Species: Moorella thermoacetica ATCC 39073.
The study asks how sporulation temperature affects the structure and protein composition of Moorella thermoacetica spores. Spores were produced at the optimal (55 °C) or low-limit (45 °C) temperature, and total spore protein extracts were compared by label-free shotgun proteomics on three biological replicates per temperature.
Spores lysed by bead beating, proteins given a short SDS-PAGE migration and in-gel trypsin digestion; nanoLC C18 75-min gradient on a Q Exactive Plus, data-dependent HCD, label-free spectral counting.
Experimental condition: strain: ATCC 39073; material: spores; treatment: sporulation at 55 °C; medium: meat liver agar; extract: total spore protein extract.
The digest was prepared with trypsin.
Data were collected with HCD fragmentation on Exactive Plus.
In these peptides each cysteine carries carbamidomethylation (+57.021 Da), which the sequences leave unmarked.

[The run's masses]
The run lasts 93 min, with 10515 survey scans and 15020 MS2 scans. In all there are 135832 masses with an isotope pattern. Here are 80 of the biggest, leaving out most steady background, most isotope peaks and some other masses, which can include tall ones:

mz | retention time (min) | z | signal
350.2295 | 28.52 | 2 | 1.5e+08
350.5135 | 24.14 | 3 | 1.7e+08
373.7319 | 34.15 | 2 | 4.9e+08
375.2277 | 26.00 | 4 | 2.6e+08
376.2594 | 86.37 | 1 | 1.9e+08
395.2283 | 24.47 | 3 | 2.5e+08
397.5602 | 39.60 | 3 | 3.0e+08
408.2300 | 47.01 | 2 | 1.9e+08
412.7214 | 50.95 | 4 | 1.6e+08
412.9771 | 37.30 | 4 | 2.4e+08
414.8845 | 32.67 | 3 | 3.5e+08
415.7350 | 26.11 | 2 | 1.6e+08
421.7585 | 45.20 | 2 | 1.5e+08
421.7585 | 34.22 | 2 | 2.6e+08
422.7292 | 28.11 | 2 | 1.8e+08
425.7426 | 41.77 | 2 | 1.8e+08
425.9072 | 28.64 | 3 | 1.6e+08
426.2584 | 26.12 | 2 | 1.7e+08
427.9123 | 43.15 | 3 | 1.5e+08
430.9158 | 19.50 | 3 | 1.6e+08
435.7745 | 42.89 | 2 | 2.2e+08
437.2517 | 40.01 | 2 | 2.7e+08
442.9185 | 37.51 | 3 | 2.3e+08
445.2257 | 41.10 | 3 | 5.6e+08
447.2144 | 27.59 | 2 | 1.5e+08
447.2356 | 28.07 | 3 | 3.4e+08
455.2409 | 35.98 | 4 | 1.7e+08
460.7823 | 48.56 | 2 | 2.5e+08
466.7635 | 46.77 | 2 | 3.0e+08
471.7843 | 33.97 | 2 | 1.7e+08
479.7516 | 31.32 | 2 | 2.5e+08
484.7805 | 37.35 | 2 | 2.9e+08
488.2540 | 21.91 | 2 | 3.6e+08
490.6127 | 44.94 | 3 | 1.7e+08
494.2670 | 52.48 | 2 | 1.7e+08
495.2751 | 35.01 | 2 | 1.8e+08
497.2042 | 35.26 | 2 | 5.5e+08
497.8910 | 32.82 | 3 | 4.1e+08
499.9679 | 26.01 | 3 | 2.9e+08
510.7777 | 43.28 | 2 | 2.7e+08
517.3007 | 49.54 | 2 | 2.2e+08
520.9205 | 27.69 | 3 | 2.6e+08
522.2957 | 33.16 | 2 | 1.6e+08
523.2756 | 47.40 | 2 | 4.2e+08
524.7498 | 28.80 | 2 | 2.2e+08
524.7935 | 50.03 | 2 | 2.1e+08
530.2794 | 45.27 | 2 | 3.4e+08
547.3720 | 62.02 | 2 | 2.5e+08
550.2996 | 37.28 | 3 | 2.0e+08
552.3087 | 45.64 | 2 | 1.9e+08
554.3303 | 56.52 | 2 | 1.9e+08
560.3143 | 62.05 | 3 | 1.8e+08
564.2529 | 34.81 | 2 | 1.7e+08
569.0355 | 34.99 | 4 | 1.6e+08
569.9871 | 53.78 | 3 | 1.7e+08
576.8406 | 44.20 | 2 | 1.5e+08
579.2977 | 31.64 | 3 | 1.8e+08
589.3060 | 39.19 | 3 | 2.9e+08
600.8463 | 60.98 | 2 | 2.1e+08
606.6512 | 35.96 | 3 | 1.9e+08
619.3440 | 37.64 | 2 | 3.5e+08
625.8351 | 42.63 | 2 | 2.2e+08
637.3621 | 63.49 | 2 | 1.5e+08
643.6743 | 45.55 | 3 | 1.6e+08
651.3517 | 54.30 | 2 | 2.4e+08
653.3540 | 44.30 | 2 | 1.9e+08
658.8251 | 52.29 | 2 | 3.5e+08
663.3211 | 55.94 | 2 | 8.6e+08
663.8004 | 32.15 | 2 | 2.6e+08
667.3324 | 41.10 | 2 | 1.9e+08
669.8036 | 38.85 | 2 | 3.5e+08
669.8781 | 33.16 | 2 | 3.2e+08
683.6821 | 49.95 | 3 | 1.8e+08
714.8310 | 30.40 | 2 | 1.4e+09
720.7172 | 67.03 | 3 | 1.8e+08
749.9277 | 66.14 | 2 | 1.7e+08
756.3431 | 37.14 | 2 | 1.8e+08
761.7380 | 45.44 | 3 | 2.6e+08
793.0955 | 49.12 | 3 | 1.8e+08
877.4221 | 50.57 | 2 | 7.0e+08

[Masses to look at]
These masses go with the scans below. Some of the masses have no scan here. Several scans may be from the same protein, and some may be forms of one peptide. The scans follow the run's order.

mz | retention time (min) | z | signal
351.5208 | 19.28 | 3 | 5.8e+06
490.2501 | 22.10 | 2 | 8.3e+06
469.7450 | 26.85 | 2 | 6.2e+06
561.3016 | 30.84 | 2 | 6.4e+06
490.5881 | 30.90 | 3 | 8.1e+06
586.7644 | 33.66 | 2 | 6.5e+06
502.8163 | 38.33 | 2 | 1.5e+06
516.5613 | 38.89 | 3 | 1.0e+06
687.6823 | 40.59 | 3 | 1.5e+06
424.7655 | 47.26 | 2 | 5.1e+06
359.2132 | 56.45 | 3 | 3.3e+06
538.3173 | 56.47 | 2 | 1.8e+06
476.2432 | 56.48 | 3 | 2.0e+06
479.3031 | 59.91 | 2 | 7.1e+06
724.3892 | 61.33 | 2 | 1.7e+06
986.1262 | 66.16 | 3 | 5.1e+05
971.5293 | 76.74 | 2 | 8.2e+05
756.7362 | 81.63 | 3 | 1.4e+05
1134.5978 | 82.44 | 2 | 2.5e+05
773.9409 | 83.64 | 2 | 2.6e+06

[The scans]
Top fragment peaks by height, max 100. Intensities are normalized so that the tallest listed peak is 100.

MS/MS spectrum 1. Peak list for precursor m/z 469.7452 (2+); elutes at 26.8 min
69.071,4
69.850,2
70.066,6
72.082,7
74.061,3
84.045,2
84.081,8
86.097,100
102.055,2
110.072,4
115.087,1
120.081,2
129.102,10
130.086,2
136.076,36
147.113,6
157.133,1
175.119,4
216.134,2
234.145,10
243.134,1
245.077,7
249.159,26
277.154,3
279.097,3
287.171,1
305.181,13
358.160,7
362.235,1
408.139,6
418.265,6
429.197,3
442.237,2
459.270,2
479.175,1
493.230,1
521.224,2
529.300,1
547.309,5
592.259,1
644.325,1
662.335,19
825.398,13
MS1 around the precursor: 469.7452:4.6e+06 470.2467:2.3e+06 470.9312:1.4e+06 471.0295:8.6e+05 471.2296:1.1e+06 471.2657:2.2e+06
Assigned peaks: 147.113 = y1 +K; 234.145 = y2 +S; 305.181 = y3 +A; 418.265 = y4 +I; 547.309 = y5 +E; 662.335 = y6 +D; 825.398 = y7 +Y; 277.154 = b2 +IY; 521.224 = b4 +DE; 129.102 = y1-H2O; 130.086 = y1-NH3; 216.134 = y2-H2O; 287.171 = y3-H2O; 529.300 = y5-H2O; 644.325 = y6-H2O; 249.159 = a2; 493.230 = a4; 243.134 = internal EI; 245.077 = internal DE; 279.097 = internal YD; 358.160 = internal DEI; 408.139 = internal YDE; 429.197 = internal DEIA; 84.045 = imm E-H2O; 84.081 = imm K-NH3; 86.097 = imm L/I; 102.055 = imm E; 136.076 = imm Y
Peptide: IYDEIASK - secure
Protein: AAA+ ATPase domain-containing protein (Moth_0638, Q2RKS3)

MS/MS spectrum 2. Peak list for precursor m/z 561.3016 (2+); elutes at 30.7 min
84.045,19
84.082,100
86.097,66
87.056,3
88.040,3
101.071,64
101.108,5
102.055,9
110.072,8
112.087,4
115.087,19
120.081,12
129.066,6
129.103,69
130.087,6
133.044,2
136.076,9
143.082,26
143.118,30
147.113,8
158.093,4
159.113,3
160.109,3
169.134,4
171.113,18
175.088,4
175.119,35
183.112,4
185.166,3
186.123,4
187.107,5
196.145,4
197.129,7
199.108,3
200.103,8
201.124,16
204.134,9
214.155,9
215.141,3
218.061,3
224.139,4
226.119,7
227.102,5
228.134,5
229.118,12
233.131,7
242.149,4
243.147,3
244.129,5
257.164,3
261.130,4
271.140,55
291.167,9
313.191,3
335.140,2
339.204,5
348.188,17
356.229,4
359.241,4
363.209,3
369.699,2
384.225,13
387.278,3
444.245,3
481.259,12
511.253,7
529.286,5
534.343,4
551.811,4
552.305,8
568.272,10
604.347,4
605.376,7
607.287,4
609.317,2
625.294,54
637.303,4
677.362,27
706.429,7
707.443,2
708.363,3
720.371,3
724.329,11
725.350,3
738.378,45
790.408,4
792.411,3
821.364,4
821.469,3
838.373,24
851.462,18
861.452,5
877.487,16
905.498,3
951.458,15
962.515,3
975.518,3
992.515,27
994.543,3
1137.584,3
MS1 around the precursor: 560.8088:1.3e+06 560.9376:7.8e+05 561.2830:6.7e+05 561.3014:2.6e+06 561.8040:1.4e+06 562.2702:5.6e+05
Assigned peaks: 147.113 = y1 +K; 204.134 = y2 +G; 291.167 = y3 +S; 348.188 = y4 +G; 511.253 = y5 +Y; 568.272 = y6 +G; 625.294 = y7 +G; 738.378 = y8 +I; 851.462 = y9 +I; 143.082 = b2 +AA; 271.140 = b3 +Q; 384.225 = b4 +I; 129.103 = y1-H2O; 130.087 = y1-NH3; 186.123 = y2-H2O; 187.107 = y2-NH3; 607.287 = y7-H2O; 720.371 = y8-H2O; 481.259 = y10-H2O^2; 115.087 = a2; 243.147 = a3; 356.229 = a4; 228.134 = internal IGG; 84.045 = imm Q-NH3; 84.082 = imm K-NH3; 86.097 = imm L/I; 101.071 = imm Q; 101.108 = imm K; 136.076 = imm Y
Peptide: AAQIIGGYGSGK - secure
Protein: AAA+ ATPase domain-containing protein (Moth_0638, Q2RKS3)

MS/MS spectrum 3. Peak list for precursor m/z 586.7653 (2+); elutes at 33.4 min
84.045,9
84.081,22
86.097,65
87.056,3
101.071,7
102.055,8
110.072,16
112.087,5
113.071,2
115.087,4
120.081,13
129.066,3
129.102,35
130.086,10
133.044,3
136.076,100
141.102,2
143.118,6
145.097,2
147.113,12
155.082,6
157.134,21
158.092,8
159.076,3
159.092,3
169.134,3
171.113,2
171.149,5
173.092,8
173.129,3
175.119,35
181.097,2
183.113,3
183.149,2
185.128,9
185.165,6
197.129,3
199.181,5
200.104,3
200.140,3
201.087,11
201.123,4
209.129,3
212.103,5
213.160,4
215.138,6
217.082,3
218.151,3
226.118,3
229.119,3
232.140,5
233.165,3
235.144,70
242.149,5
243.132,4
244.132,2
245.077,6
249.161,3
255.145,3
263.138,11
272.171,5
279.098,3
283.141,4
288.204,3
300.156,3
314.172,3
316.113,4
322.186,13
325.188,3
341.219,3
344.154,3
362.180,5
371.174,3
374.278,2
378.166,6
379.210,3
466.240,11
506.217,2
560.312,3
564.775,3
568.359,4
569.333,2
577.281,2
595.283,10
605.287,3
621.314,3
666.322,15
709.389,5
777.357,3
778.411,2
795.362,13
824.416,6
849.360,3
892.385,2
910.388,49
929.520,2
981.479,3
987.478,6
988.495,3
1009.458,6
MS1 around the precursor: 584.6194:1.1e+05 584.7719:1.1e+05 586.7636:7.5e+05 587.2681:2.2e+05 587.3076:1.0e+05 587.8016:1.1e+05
Assigned peaks: 175.119 = y1 +R; 232.140 = y2 +G; 379.210 = y3 +F; 466.240 = y4 +S; 595.283 = y5 +E; 666.322 = y6 +A; 795.362 = y7 +E; 910.388 = y8 +D; 1009.458 = y9 +V; 263.138 = b2 +YV; 378.166 = b3 +D; 158.092 = y1-NH3; 362.180 = y3-NH3; 777.357 = y7-H2O; 892.385 = y8-H2O; 235.144 = a2; 173.092 = internal EA-CO; 201.087 = internal EA; 217.082 = internal ES; 245.077 = internal DE; 316.113 = internal DEA; 84.045 = imm E-H2O; 102.055 = imm E; 112.087 = imm R-NH3; 120.081 = imm F; 136.076 = imm Y
Peptide: YVDEAESFGR - secure
Protein: AAA+ ATPase domain-containing protein (Moth_0638, Q2RKS3)

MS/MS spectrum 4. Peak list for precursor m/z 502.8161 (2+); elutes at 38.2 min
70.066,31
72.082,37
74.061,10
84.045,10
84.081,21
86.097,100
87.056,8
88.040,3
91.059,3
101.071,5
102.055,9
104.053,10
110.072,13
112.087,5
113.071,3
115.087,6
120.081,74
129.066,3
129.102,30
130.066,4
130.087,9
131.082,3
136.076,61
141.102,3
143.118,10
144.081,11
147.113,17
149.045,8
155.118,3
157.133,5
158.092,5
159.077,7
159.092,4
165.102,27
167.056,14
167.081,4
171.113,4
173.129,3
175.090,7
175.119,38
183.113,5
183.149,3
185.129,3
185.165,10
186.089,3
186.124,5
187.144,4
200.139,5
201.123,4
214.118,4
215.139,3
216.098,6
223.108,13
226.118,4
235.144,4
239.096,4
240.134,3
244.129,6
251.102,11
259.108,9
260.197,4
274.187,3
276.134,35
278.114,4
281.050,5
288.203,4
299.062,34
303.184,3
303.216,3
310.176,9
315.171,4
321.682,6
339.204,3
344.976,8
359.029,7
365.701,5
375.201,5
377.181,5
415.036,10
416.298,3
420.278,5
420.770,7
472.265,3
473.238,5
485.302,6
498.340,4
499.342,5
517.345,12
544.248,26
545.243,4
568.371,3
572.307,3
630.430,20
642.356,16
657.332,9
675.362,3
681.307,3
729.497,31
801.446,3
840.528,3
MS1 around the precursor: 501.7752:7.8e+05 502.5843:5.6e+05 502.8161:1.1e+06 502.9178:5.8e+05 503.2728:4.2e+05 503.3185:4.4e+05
Assigned peaks: 175.119 = y1 +R; 303.216 = y2 +K; 416.298 = y3 +I; 517.345 = y4 +T; 630.430 = y5 +I; 729.497 = y6 +V; 276.134 = b2 +FQ; 375.201 = b3 +V; 158.092 = y1-NH3; 840.528 = y7-NH3; 420.278 = y7-H2O^2; 420.770 = y7-NH3^2; 259.108 = b2-NH3; 572.307 = b5-NH3; 72.082 = imm V; 74.061 = imm T; 84.045 = imm Q-NH3; 84.081 = imm K-NH3; 86.097 = imm L/I; 101.071 = imm Q; 112.087 = imm R-NH3; 120.081 = imm F
Peptide: FQVITIKR - secure
Protein: AAA+ ATPase domain-containing protein (Moth_0638, Q2RKS3)

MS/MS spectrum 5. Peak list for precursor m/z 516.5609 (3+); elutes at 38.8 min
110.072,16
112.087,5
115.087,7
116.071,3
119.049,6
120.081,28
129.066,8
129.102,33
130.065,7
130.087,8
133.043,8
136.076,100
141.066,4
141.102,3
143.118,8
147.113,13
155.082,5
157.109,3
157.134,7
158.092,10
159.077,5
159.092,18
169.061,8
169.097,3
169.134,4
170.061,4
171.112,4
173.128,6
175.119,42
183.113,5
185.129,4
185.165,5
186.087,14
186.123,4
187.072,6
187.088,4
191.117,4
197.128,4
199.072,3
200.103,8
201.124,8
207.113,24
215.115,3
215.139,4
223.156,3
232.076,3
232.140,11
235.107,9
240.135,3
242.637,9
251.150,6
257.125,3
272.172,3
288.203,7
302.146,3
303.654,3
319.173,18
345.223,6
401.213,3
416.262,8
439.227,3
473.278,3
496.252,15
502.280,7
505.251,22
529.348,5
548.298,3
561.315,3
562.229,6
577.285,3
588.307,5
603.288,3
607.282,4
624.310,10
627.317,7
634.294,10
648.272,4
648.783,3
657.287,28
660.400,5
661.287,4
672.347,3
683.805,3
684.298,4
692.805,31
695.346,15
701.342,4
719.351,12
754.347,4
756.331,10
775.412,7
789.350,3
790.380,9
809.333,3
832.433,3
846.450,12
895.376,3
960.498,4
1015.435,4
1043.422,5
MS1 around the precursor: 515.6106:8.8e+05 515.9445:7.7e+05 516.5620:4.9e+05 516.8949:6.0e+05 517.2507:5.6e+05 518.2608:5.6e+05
Assigned peaks: 175.119 = y1 +R; 232.140 = y2 +G; 319.173 = y3 +S; 505.251 = y4 +W; 634.294 = y5 +E; 895.376 = y7 +TC; 657.287 = y10^2 +FRD; 692.805 = y11^2 +A; 235.107 = b2 +YA; 754.347 = b6; 1043.422 = b8 +CE; 157.109 = y1-H2O; 158.092 = y1-NH3; 215.115 = y2-NH3; 302.146 = y3-NH3; 683.805 = y11-H2O^2; 684.298 = y11-NH3^2; 207.113 = a2; 1015.435 = a8; 112.087 = imm R-NH3; 120.081 = imm F; 133.043 = imm C(cam); 136.076 = imm Y; 159.092 = imm W
Peptide: YAFRDTCEWSGR - secure
Protein: AAA+ ATPase domain-containing protein (Moth_0638, Q2RKS3)

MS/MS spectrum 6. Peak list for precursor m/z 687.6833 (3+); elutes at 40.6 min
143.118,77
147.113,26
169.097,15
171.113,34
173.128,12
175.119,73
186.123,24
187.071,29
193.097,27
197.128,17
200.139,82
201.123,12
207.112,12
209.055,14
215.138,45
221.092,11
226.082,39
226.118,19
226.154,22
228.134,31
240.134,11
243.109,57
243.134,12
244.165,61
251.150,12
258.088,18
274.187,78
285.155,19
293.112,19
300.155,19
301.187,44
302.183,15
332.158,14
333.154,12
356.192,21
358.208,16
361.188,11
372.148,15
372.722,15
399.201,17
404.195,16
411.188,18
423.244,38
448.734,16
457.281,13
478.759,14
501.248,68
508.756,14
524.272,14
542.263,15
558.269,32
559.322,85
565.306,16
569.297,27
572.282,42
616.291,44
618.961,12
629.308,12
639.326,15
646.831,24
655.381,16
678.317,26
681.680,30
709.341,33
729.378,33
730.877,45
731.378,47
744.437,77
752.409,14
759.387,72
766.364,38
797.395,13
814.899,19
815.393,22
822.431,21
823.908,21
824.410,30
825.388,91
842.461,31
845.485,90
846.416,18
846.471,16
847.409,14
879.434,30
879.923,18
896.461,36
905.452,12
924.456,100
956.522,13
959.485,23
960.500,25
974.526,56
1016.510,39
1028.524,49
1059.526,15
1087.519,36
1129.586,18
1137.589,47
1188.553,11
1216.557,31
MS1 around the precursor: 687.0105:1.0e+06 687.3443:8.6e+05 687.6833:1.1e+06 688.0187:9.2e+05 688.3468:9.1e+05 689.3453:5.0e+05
Assigned peaks: 175.119 = y1 +R; 274.187 = y2 +V; 559.322 = y5 +GEV; 744.437 = y7 +GK; 372.722 = y7^2; 845.485 = y8 +T; 423.244 = y8^2; 974.526 = y9 +E; 1137.589 = y10 +Y; 569.297 = y10^2; 678.317 = b6; 825.388 = b7 +F; 924.456 = b8 +V; 1087.519 = b9 +Y; 1216.557 = b10 +E; 956.522 = y9-H2O; 478.759 = y9-H2O^2; 905.452 = y16-NH3^2; 404.195 = b7-H2O^2; 207.112 = a2; 797.395 = a7; 896.461 = a8; 1059.526 = a9; 681.680 = precursor-H2O^3
Peptide: SFREGTFVYETGKGEVVR - secure
Protein: AAA+ ATPase domain-containing protein (Moth_0638, Q2RKS3)

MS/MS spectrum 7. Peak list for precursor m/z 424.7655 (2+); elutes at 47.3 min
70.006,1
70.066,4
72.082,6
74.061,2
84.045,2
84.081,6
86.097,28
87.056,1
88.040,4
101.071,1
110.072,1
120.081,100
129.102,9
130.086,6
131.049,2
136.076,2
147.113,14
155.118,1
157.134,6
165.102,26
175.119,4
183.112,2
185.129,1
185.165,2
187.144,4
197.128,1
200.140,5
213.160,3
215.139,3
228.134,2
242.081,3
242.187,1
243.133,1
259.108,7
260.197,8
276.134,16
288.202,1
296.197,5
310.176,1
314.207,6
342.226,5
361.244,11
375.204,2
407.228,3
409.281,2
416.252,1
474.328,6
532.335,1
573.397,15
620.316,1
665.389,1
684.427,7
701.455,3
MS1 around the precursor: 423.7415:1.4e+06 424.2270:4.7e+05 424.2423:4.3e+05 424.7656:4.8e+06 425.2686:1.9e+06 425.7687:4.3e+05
Against scan 4, this peptide measures about 156.10 Da lighter. The peaks in common include that scan's b2 and b3. Shifted by that mass: that scan's y2 to 147.113 (y1 here), y3 to 260.197 (y2 here), y4 to 361.244 (y3 here), y5 to 474.328 (y4 here), y6 to 573.397 (y5 here).
Assigned peaks: 147.113 = y1 +K; 260.197 = y2 +I; 361.244 = y3 +T; 474.328 = y4 +I; 573.397 = y5 +V; 701.455 = y6 +Q; 276.134 = b2 +FQ; 375.204 = b3 +V; 129.102 = y1-H2O; 130.086 = y1-NH3; 242.187 = y2-H2O; 684.427 = y6-NH3; 342.226 = y6-H2O^2; 259.108 = b2-NH3; 416.252 = precursor-NH3^2; 185.165 = internal VI-CO; 187.144 = internal IT-CO; 197.128 = internal IT-H2O; 200.140 = internal QV-CO; 213.160 = internal VI; 215.139 = internal IT; 228.134 = internal QV; 296.197 = internal VIT-H2O; 314.207 = internal VIT; 72.082 = imm V; 74.061 = imm T; 84.045 = imm Q-NH3; 84.081 = imm K-NH3; 86.097 = imm L/I; 101.071 = imm Q; 120.081 = imm F
Peptide: FQVITIK - secure
Protein: AAA+ ATPase domain-containing protein (Moth_0638, Q2RKS3)

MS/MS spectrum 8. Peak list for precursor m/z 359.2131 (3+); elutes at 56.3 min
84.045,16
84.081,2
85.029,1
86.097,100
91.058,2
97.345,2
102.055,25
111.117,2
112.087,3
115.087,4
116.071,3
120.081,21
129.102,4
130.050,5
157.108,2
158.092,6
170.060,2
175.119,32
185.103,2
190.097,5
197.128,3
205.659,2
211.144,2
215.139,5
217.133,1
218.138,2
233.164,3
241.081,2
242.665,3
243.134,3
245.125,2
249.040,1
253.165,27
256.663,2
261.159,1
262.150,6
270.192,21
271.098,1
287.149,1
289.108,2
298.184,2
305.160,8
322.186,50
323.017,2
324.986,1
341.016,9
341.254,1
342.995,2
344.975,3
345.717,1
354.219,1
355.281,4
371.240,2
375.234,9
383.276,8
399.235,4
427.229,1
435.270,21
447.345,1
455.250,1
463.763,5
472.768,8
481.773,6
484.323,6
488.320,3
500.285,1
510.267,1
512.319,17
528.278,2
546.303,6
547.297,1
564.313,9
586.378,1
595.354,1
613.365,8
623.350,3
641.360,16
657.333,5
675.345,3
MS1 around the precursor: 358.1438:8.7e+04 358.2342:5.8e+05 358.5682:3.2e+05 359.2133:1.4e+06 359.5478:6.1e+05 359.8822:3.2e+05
Assigned peaks: 175.119 = y1 +R; 322.186 = y2 +F; 435.270 = y3 +L; 218.138 = y3^2; 564.313 = y4 +E; 481.773 = y7^2 +RLE; 270.192 = b2 +LR; 383.276 = b3 +L; 512.319 = b4 +E; 256.663 = b4^2; 641.360 = b5 +E; 157.108 = y1-H2O; 158.092 = y1-NH3; 305.160 = y2-NH3; 546.303 = y4-H2O; 675.345 = y5-H2O; 472.768 = y7-H2O^2; 253.165 = b2-NH3; 623.350 = b5-H2O; 355.281 = a3; 484.323 = a4; 613.365 = a5; 215.139 = internal LE-CO; 233.164 = internal LF-CO; 243.134 = internal LE; 261.159 = internal LF; 399.235 = internal RLE; 528.278 = internal RLEE; 84.045 = imm E-H2O; 86.097 = imm L/I; 102.055 = imm E; 112.087 = imm R-NH3; 120.081 = imm F
Peptide: LRLEELFR - secure
Protein: AAA+ ATPase domain-containing protein (Moth_0638, Q2RKS3)

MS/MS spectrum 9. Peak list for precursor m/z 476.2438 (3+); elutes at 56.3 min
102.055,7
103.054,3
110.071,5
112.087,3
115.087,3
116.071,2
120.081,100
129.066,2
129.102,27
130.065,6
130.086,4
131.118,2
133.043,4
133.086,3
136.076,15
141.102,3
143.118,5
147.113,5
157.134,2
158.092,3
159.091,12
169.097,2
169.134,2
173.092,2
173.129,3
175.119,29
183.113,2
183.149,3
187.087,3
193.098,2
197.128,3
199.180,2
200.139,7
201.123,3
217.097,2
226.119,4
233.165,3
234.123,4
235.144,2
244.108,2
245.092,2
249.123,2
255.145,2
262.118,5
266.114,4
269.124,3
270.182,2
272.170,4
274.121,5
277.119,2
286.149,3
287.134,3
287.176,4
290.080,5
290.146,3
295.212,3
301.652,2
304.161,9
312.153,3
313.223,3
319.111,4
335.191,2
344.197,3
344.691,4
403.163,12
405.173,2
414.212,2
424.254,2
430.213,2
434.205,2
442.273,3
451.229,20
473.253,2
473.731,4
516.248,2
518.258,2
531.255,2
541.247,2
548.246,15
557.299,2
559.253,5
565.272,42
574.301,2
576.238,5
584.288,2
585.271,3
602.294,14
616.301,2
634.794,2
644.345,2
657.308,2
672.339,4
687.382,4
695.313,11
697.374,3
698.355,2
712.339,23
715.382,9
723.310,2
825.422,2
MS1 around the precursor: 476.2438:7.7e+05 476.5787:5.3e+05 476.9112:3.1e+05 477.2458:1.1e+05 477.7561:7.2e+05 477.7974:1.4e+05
Assigned peaks: 175.119 = y1 +R; 304.161 = y2 +E; 451.229 = y3 +F; 226.119 = y3^2; 565.272 = y4 +N; 712.339 = y5 +F; 825.422 = y6 +L; 200.139 = b2 +AK; 313.223 = b3 +I; 473.253 = b4 +C; 602.294 = b5 +E; 301.652 = b5^2; 715.382 = b6 +L; 158.092 = y1-NH3; 286.149 = y2-H2O; 287.134 = y2-NH3; 434.205 = y3-NH3; 548.246 = y4-NH3; 695.313 = y5-NH3; 183.113 = b2-NH3; 295.212 = b3-H2O; 584.288 = b5-H2O; 585.271 = b5-NH3; 697.374 = b6-H2O; 698.355 = b6-NH3; 574.301 = a5; 687.382 = a6; 234.123 = internal FN-CO; 249.123 = internal FE-CO; 262.118 = internal FN; 274.121 = internal IC; 277.119 = internal FE; 290.080 = internal CE; 403.163 = internal ICE; 516.248 = internal ICEL; 102.055 = imm E; 112.087 = imm R-NH3; 120.081 = imm F; 133.043 = imm C(cam)
Peptide: AKICELFNFER - secure
Protein: AAA+ ATPase domain-containing protein (Moth_0638, Q2RKS3)

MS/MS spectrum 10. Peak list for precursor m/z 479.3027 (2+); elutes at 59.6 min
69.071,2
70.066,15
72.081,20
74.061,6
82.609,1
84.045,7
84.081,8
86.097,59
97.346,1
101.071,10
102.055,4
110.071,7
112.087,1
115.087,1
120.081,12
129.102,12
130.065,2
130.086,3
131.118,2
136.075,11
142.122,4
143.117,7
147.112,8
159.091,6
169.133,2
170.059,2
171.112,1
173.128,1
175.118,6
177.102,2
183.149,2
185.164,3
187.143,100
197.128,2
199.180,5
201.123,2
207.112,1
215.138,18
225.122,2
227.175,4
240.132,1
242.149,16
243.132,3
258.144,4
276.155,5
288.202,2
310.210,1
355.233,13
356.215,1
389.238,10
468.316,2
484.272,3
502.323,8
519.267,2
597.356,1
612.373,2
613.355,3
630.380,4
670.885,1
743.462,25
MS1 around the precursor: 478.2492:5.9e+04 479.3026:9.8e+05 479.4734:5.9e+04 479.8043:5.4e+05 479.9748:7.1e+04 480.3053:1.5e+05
Assigned peaks: 147.112 = y1 +K; 276.155 = y2 +E; 389.238 = y3 +L; 502.323 = y4 +I; 630.380 = y5 +Q; 743.462 = y6 +L; 215.138 = b2 +TI; 129.102 = y1-H2O; 130.086 = y1-NH3; 258.144 = y2-H2O; 612.373 = y5-H2O; 613.355 = y5-NH3; 197.128 = b2-H2O; 310.210 = b3-H2O; 74.061 = a1; 187.143 = a2; 199.180 = internal IL-CO; 225.122 = internal LE-H2O; 227.175 = internal IL; 242.149 = internal LQ; 243.132 = internal LE; 355.233 = internal ILQ; 356.215 = internal ILE; 468.316 = internal ILQI; 484.272 = internal QILE; 84.045 = imm E-H2O; 84.081 = imm K-NH3; 86.097 = imm L/I; 101.071 = imm Q; 102.055 = imm E
Peptide: TILQILEK - secure
Protein: AAA+ ATPase domain-containing protein (Moth_0638, Q2RKS3)

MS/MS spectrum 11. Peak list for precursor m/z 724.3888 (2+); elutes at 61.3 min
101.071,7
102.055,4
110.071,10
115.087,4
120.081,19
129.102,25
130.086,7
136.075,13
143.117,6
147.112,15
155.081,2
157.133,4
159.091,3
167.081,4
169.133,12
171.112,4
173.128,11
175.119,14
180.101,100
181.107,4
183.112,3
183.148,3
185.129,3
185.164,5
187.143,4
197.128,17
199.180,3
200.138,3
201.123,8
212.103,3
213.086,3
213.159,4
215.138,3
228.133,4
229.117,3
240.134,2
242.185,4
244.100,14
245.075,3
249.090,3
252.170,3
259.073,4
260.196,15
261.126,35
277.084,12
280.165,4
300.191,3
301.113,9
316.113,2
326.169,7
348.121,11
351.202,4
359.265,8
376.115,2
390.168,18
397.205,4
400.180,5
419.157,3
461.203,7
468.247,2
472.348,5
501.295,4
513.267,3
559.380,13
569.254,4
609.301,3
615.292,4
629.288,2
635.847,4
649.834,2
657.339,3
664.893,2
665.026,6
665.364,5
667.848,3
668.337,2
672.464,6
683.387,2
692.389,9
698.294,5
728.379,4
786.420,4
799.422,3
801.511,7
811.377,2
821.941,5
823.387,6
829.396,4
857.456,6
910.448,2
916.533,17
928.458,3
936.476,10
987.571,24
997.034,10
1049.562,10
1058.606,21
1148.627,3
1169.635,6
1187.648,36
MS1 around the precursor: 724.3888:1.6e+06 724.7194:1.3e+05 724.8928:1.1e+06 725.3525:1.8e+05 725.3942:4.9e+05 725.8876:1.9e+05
Assigned peaks: 147.112 = y1 +K; 260.196 = y2 +L; 359.265 = y3 +V; 472.348 = y4 +L; 559.380 = y5 +S; 672.464 = y6 +I; 801.511 = y7 +E; 916.533 = y8 +D; 987.571 = y9 +A; 1058.606 = y10 +A; 1187.648 = y11 +E; 667.848 = y12^2 +M[Oxidation]; 261.126 = b2 +LM[Oxidation]; 390.168 = b3 +E; 461.203 = b4 +A; 129.102 = y1-H2O; 130.086 = y1-NH3; 242.185 = y2-H2O; 1169.635 = y11-H2O; 635.847 = y12-CH4SO^2; 197.128 = b2-CH4SO; 326.169 = b3-CH4SO; 397.205 = b4-CH4SO; 468.247 = b5-CH4SO; 692.389 = precursor-CH4SO^2; 300.191 = internal SLV; 316.113 = internal ADE; 348.121 = internal M[Oxidation]EA; 419.157 = internal M[Oxidation]EAA; 102.055 = imm E
Peptide: LM[Oxidation]EAADEISLVLK - secure
Protein: AAA+ ATPase domain-containing protein (Moth_0638, Q2RKS3)

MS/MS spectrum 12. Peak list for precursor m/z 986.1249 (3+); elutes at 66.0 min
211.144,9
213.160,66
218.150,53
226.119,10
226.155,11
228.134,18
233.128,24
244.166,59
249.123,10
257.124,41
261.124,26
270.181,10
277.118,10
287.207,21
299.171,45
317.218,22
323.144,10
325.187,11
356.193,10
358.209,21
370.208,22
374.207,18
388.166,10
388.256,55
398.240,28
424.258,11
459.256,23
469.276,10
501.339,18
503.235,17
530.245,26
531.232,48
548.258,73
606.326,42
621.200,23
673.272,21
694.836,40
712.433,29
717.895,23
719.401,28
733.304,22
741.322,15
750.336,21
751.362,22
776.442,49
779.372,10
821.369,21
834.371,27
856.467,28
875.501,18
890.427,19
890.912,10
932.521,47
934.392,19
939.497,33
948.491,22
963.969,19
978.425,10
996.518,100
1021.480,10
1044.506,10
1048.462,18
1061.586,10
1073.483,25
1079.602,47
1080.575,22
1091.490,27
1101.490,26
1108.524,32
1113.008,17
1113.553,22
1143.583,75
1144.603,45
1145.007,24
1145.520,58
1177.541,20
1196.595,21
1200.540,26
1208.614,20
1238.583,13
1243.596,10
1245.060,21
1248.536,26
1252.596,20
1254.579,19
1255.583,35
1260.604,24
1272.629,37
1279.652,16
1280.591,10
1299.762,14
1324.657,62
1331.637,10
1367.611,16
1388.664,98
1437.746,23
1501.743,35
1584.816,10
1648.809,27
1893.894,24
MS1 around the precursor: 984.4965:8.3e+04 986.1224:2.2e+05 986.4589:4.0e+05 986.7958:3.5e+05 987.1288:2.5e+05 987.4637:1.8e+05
Assigned peaks: 244.166 = y2 +PK; 358.209 = y3 +N; 459.256 = y4 +T; 606.326 = y5 +F; 719.401 = y6 +I; 856.467 = y7 +H; 1260.604 = y10 +M[Oxidation]QE; 1331.637 = y11 +A; 1388.664 = y12 +G; 694.836 = y12^2; 1501.743 = y13 +I; 1648.809 = y14 +F; 890.427 = y15^2 +M; 963.969 = y16^2 +F; 1021.480 = y17^2 +D; 1101.490 = y18^2 +C; 1145.007 = y19^2 +S; 213.160 = b2 +VL; 270.181 = b3 +G; 398.240 = b4 +Q; 469.276 = b5 +A; 1177.541 = b11; 226.155 = y2-H2O; 1324.657 = y12-CH4SO; 1437.746 = y13-CH4SO; 1584.816 = y14-CH4SO; 1113.008 = y19-CH4SO^2; 1200.540 = y20-NH3^2; 257.124 = internal GQA; 299.171 = internal LGQ; 370.208 = internal LGQA
Peptide: VLGQAAQSCDFMFIGAM[Oxidation]QEHIFTNPK - probable
Protein: AAA+ ATPase domain-containing protein (Moth_0638, Q2RKS3)

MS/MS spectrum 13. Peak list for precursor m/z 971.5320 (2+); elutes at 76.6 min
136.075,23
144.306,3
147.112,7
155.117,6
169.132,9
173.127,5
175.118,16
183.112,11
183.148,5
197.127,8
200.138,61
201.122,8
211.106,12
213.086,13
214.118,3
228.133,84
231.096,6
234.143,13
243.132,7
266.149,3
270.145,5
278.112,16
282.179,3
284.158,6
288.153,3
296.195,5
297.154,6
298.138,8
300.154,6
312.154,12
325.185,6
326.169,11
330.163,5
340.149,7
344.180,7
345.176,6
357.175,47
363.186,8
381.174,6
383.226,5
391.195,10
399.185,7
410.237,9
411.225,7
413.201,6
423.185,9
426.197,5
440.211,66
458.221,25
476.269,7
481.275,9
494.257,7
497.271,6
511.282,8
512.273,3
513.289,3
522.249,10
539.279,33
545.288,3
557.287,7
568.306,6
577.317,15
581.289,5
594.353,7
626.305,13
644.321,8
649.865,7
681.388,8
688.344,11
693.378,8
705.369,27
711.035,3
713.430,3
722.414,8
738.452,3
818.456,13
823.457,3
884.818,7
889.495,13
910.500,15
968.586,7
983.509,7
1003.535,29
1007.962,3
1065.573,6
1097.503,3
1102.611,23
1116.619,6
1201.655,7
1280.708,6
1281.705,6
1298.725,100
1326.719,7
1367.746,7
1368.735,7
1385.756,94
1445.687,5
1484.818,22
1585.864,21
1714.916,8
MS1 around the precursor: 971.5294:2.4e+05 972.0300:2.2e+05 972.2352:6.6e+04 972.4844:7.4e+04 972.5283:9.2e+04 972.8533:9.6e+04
Assigned peaks: 147.112 = y1 +K; 234.143 = y2 +S; 363.186 = y3 +E; 476.269 = y4 +L; 577.317 = y5 +T; 705.369 = y6 +Q; 818.456 = y7 +I; 889.495 = y8 +A; 1003.535 = y9 +N; 1102.611 = y10 +V; 1298.725 = y12 +PV; 649.865 = y12^2; 1385.756 = y13 +S; 693.378 = y13^2; 1484.818 = y14 +V; 1585.864 = y15 +T; 1714.916 = y16 +E; 228.133 = b2 +NL; 357.175 = b3 +E; 458.221 = b4 +T; 557.287 = b5 +V; 644.321 = b6 +S; 345.176 = y3-H2O; 688.344 = y6-NH3; 1280.708 = y12-H2O; 1281.705 = y12-NH3; 1367.746 = y13-H2O; 1368.735 = y13-NH3; 211.106 = b2-NH3; 340.149 = b3-NH3; 440.211 = b4-H2O; 539.279 = b5-H2O; 626.305 = b6-H2O; 200.138 = a2; 169.132 = internal PV-CO; 173.127 = internal TV-CO; 183.112 = internal TV-H2O; 197.127 = internal PV; 201.122 = internal TV; 213.086 = internal ET-H2O; 214.118 = internal VN; 231.096 = internal ET; 243.132 = internal LE; 266.149 = internal VSP-H2O; 270.145 = internal TVS-H2O; 284.158 = internal VSP; 288.153 = internal TVS; 296.195 = internal PVV; 312.154 = internal ETV-H2O; 326.169 = internal LET-H2O; 330.163 = internal ETV; 344.180 = internal LET; 383.226 = internal VSPV; 410.237 = internal PVVN; 481.275 = internal PVVNA; 594.353 = internal PVVNAI
Peptide: NLETVSPVVNAIQTLESK - secure
Protein: AAA+ ATPase domain-containing protein (Moth_0638, Q2RKS3)

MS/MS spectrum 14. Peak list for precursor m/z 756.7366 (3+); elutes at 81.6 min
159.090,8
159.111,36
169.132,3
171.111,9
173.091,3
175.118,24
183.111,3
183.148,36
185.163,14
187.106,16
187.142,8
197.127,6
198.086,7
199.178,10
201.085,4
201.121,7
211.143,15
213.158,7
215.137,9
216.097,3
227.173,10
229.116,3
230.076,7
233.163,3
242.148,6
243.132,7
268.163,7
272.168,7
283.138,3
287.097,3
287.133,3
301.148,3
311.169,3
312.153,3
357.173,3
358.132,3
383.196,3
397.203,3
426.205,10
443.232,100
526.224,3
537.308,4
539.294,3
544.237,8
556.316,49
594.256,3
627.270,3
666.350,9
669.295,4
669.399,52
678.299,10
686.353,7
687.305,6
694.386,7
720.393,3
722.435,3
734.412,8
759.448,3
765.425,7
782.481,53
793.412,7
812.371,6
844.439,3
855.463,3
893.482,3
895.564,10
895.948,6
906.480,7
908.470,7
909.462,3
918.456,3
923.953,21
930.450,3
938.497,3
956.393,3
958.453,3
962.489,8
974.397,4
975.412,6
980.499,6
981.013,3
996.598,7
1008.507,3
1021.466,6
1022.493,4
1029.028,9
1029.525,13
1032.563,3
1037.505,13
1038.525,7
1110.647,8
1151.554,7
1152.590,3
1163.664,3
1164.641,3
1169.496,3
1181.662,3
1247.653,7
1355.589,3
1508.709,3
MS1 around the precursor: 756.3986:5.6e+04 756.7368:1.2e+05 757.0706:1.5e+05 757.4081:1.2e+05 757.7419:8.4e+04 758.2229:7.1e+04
Assigned peaks: 175.118 = y1 +R; 443.232 = y4 +PGN; 556.316 = y5 +L; 669.399 = y6 +L; 782.481 = y7 +L; 895.564 = y8 +L; 1110.647 = y10 +NT; 187.106 = b2 +SV; 301.148 = b3 +N; 544.237 = b6 +N[Deamidated]GA; 974.397 = b10; 426.205 = y4-NH3; 539.294 = y5-NH3; 283.138 = b3-H2O; 526.224 = b6-H2O; 627.270 = b7-H2O; 956.393 = b10-H2O; 1355.589 = b14-H2O; 159.111 = a2; 173.091 = internal AT; 183.148 = internal LP-CO; 187.142 = internal TL-CO; 197.127 = internal TL-H2O; 198.086 = internal NT-H2O; 199.178 = internal LL-CO; 201.085 = internal AE; 211.143 = internal LP; 215.137 = internal TL; 216.097 = internal NT; 227.173 = internal LL; 230.076 = internal NN[Deamidated]; 243.132 = internal EL; 268.163 = internal LPG; 287.097 = internal NN[Deamidated]G; 287.133 = internal ANT; 358.132 = internal NN[Deamidated]GA
Peptide: SVNN[Deamidated]GATAEELANTLLLLPGNR - probable
Protein: AAA+ ATPase domain-containing protein (Moth_0638, Q2RKS3)

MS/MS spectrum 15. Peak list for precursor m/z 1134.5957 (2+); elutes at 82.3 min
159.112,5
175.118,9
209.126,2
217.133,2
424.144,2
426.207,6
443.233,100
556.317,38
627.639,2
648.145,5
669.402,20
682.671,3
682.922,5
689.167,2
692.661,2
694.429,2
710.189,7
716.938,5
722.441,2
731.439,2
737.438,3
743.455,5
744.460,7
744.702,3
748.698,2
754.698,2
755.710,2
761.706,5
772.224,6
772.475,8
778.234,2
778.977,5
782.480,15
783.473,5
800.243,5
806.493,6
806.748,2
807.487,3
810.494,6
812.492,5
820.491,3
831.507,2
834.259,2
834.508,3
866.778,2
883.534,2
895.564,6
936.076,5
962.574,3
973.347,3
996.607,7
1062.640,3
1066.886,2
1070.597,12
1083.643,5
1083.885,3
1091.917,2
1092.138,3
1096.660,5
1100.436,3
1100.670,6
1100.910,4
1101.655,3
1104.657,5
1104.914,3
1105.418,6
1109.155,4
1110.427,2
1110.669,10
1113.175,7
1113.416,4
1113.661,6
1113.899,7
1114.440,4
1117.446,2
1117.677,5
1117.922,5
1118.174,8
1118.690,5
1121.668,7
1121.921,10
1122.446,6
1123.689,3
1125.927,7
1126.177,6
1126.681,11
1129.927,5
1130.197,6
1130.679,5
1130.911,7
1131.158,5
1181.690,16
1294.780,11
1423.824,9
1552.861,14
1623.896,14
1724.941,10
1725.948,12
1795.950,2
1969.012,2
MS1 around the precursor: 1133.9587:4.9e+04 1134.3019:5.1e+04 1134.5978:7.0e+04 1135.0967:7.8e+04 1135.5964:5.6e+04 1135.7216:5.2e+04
The same neutral mass as scan 14, at another charge. The peaks in common include that scan's y1, y4, y5, y6, y7, y8 and y10.
Assigned peaks: 175.118 = y1 +R; 443.233 = y4 +PGN; 556.317 = y5 +L; 669.402 = y6 +L; 782.480 = y7 +L; 895.564 = y8 +L; 996.607 = y9 +T; 1110.669 = y10 +N; 1181.690 = y11 +A; 1294.780 = y12 +L; 1423.824 = y13 +E; 1552.861 = y14 +E; 1623.896 = y15 +A; 1724.941 = y16 +T; 426.207 = y4-NH3; 159.112 = a2; 1725.948 = y16 M+1
Peptide: SVNN[Deamidated]GATAEELANTLLLLPGNR - favoured; else SVN[Deamidated]NGATAEELANTLLLLPGNR - outside chance
Protein: AAA+ ATPase domain-containing protein (Moth_0638, Q2RKS3)

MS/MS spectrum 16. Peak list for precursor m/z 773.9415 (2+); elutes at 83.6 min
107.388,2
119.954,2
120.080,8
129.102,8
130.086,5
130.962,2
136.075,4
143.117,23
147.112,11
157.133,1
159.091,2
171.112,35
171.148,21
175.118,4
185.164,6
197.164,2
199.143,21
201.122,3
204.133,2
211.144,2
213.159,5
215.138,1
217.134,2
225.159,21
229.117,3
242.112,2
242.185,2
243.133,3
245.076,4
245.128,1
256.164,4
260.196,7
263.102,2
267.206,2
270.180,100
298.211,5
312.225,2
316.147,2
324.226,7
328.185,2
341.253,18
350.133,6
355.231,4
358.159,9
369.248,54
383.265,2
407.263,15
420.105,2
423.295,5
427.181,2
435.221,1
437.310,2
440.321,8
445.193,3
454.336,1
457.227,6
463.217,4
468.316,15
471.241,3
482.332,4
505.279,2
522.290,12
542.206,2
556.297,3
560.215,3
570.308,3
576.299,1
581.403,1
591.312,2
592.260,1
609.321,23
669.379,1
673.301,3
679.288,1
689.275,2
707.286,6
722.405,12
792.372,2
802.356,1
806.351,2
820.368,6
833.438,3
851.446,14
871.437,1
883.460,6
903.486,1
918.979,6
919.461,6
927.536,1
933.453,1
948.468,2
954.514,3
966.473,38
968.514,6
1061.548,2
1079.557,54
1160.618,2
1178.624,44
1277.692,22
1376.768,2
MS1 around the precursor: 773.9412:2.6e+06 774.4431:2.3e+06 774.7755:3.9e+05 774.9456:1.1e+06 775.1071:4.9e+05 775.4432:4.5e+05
Assigned peaks: 147.112 = y1 +K; 260.196 = y2 +L; 407.263 = y3 +F; 522.290 = y4 +D; 609.321 = y5 +S; 722.405 = y6 +I; 851.446 = y7 +E; 966.473 = y8 +D; 1079.557 = y9 +I; 1178.624 = y10 +V; 1277.692 = y11 +V; 1376.768 = y12 +V; 171.112 = b2 +GL; 270.180 = b3 +V; 369.248 = b4 +V; 468.316 = b5 +V; 581.403 = b6 +I; 129.102 = y1-H2O; 130.086 = y1-NH3; 591.312 = y5-H2O; 833.438 = y7-H2O; 948.468 = y8-H2O; 1061.548 = y9-H2O; 1160.618 = y10-H2O; 143.117 = a2; 242.185 = a3; 341.253 = a4; 440.321 = a5; 171.148 = internal VV-CO; 185.164 = internal LV-CO; 199.143 = internal VV; 201.122 = internal IS; 213.159 = internal LV; 215.138 = internal EI-CO; 229.117 = internal ID; 243.133 = internal EI; 245.076 = internal DE; 263.102 = internal DF; 298.211 = internal VVV; 312.225 = internal LVV; 316.147 = internal ISD; 328.185 = internal VID; 350.133 = internal SDF; 358.159 = internal IDE; 445.193 = internal DEIS; 457.227 = internal VIDE; 463.217 = internal ISDF; 471.241 = internal IDEI; 120.080 = imm F
Peptide: GLVVVIDEISDFLK - secure
Protein: AAA+ ATPase domain-containing protein (Moth_0638, Q2RKS3)

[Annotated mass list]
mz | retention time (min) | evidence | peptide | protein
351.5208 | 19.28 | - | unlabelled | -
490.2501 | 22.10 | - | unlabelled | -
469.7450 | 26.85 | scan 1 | IYDEIASK | AAA+ ATPase domain-containing protein (Q2RKS3)
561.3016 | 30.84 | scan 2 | AAQIIGGYGSGK | AAA+ ATPase domain-containing protein (Q2RKS3)
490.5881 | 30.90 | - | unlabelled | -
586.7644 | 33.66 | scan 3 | YVDEAESFGR | AAA+ ATPase domain-containing protein (Q2RKS3)
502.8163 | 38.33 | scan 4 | FQVITIKR | AAA+ ATPase domain-containing protein (Q2RKS3)
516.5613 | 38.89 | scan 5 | YAFRDTCEWSGR | AAA+ ATPase domain-containing protein (Q2RKS3)
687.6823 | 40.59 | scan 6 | SFREGTFVYETGKGEVVR | AAA+ ATPase domain-containing protein (Q2RKS3)
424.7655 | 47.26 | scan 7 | FQVITIK | AAA+ ATPase domain-containing protein (Q2RKS3)
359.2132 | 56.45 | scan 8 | LRLEELFR | AAA+ ATPase domain-containing protein (Q2RKS3)
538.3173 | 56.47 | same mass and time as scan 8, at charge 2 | LRLEELFR | AAA+ ATPase domain-containing protein (Q2RKS3)
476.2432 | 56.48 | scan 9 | AKICELFNFER | AAA+ ATPase domain-containing protein (Q2RKS3)
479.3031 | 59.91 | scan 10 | TILQILEK | AAA+ ATPase domain-containing protein (Q2RKS3)
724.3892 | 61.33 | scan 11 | LM[Oxidation]EAADEISLVLK | AAA+ ATPase domain-containing protein (Q2RKS3)
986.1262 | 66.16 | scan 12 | VLGQAAQSCDFMFIGAM[Oxidation]QEHIFTNPK | AAA+ ATPase domain-containing protein (Q2RKS3)
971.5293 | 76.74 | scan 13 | NLETVSPVVNAIQTLESK | AAA+ ATPase domain-containing protein (Q2RKS3)
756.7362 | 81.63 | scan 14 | SVNN[Deamidated]GATAEELANTLLLLPGNR | AAA+ ATPase domain-containing protein (Q2RKS3)
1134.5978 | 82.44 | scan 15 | SVNN[Deamidated]GATAEELANTLLLLPGNR (uncertain) | AAA+ ATPase domain-containing protein (Q2RKS3)
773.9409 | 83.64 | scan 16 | GLVVVIDEISDFLK | AAA+ ATPase domain-containing protein (Q2RKS3)

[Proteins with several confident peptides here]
- Scans 1, 2, 3, 4, 5, 6, 7, 8, 9, 10, 11, 12, 13, 14, 15 and 16: 15 peptides of AAA+ ATPase domain-containing protein (Moth_0638, Q2RKS3). These scans cover residues 2-12, 56-67, 150-157, 166-179, 195-230, 235-242, 262-269, 335-342, 347-364, 392-426, 492-503 and 505-522 of its 1203 residues.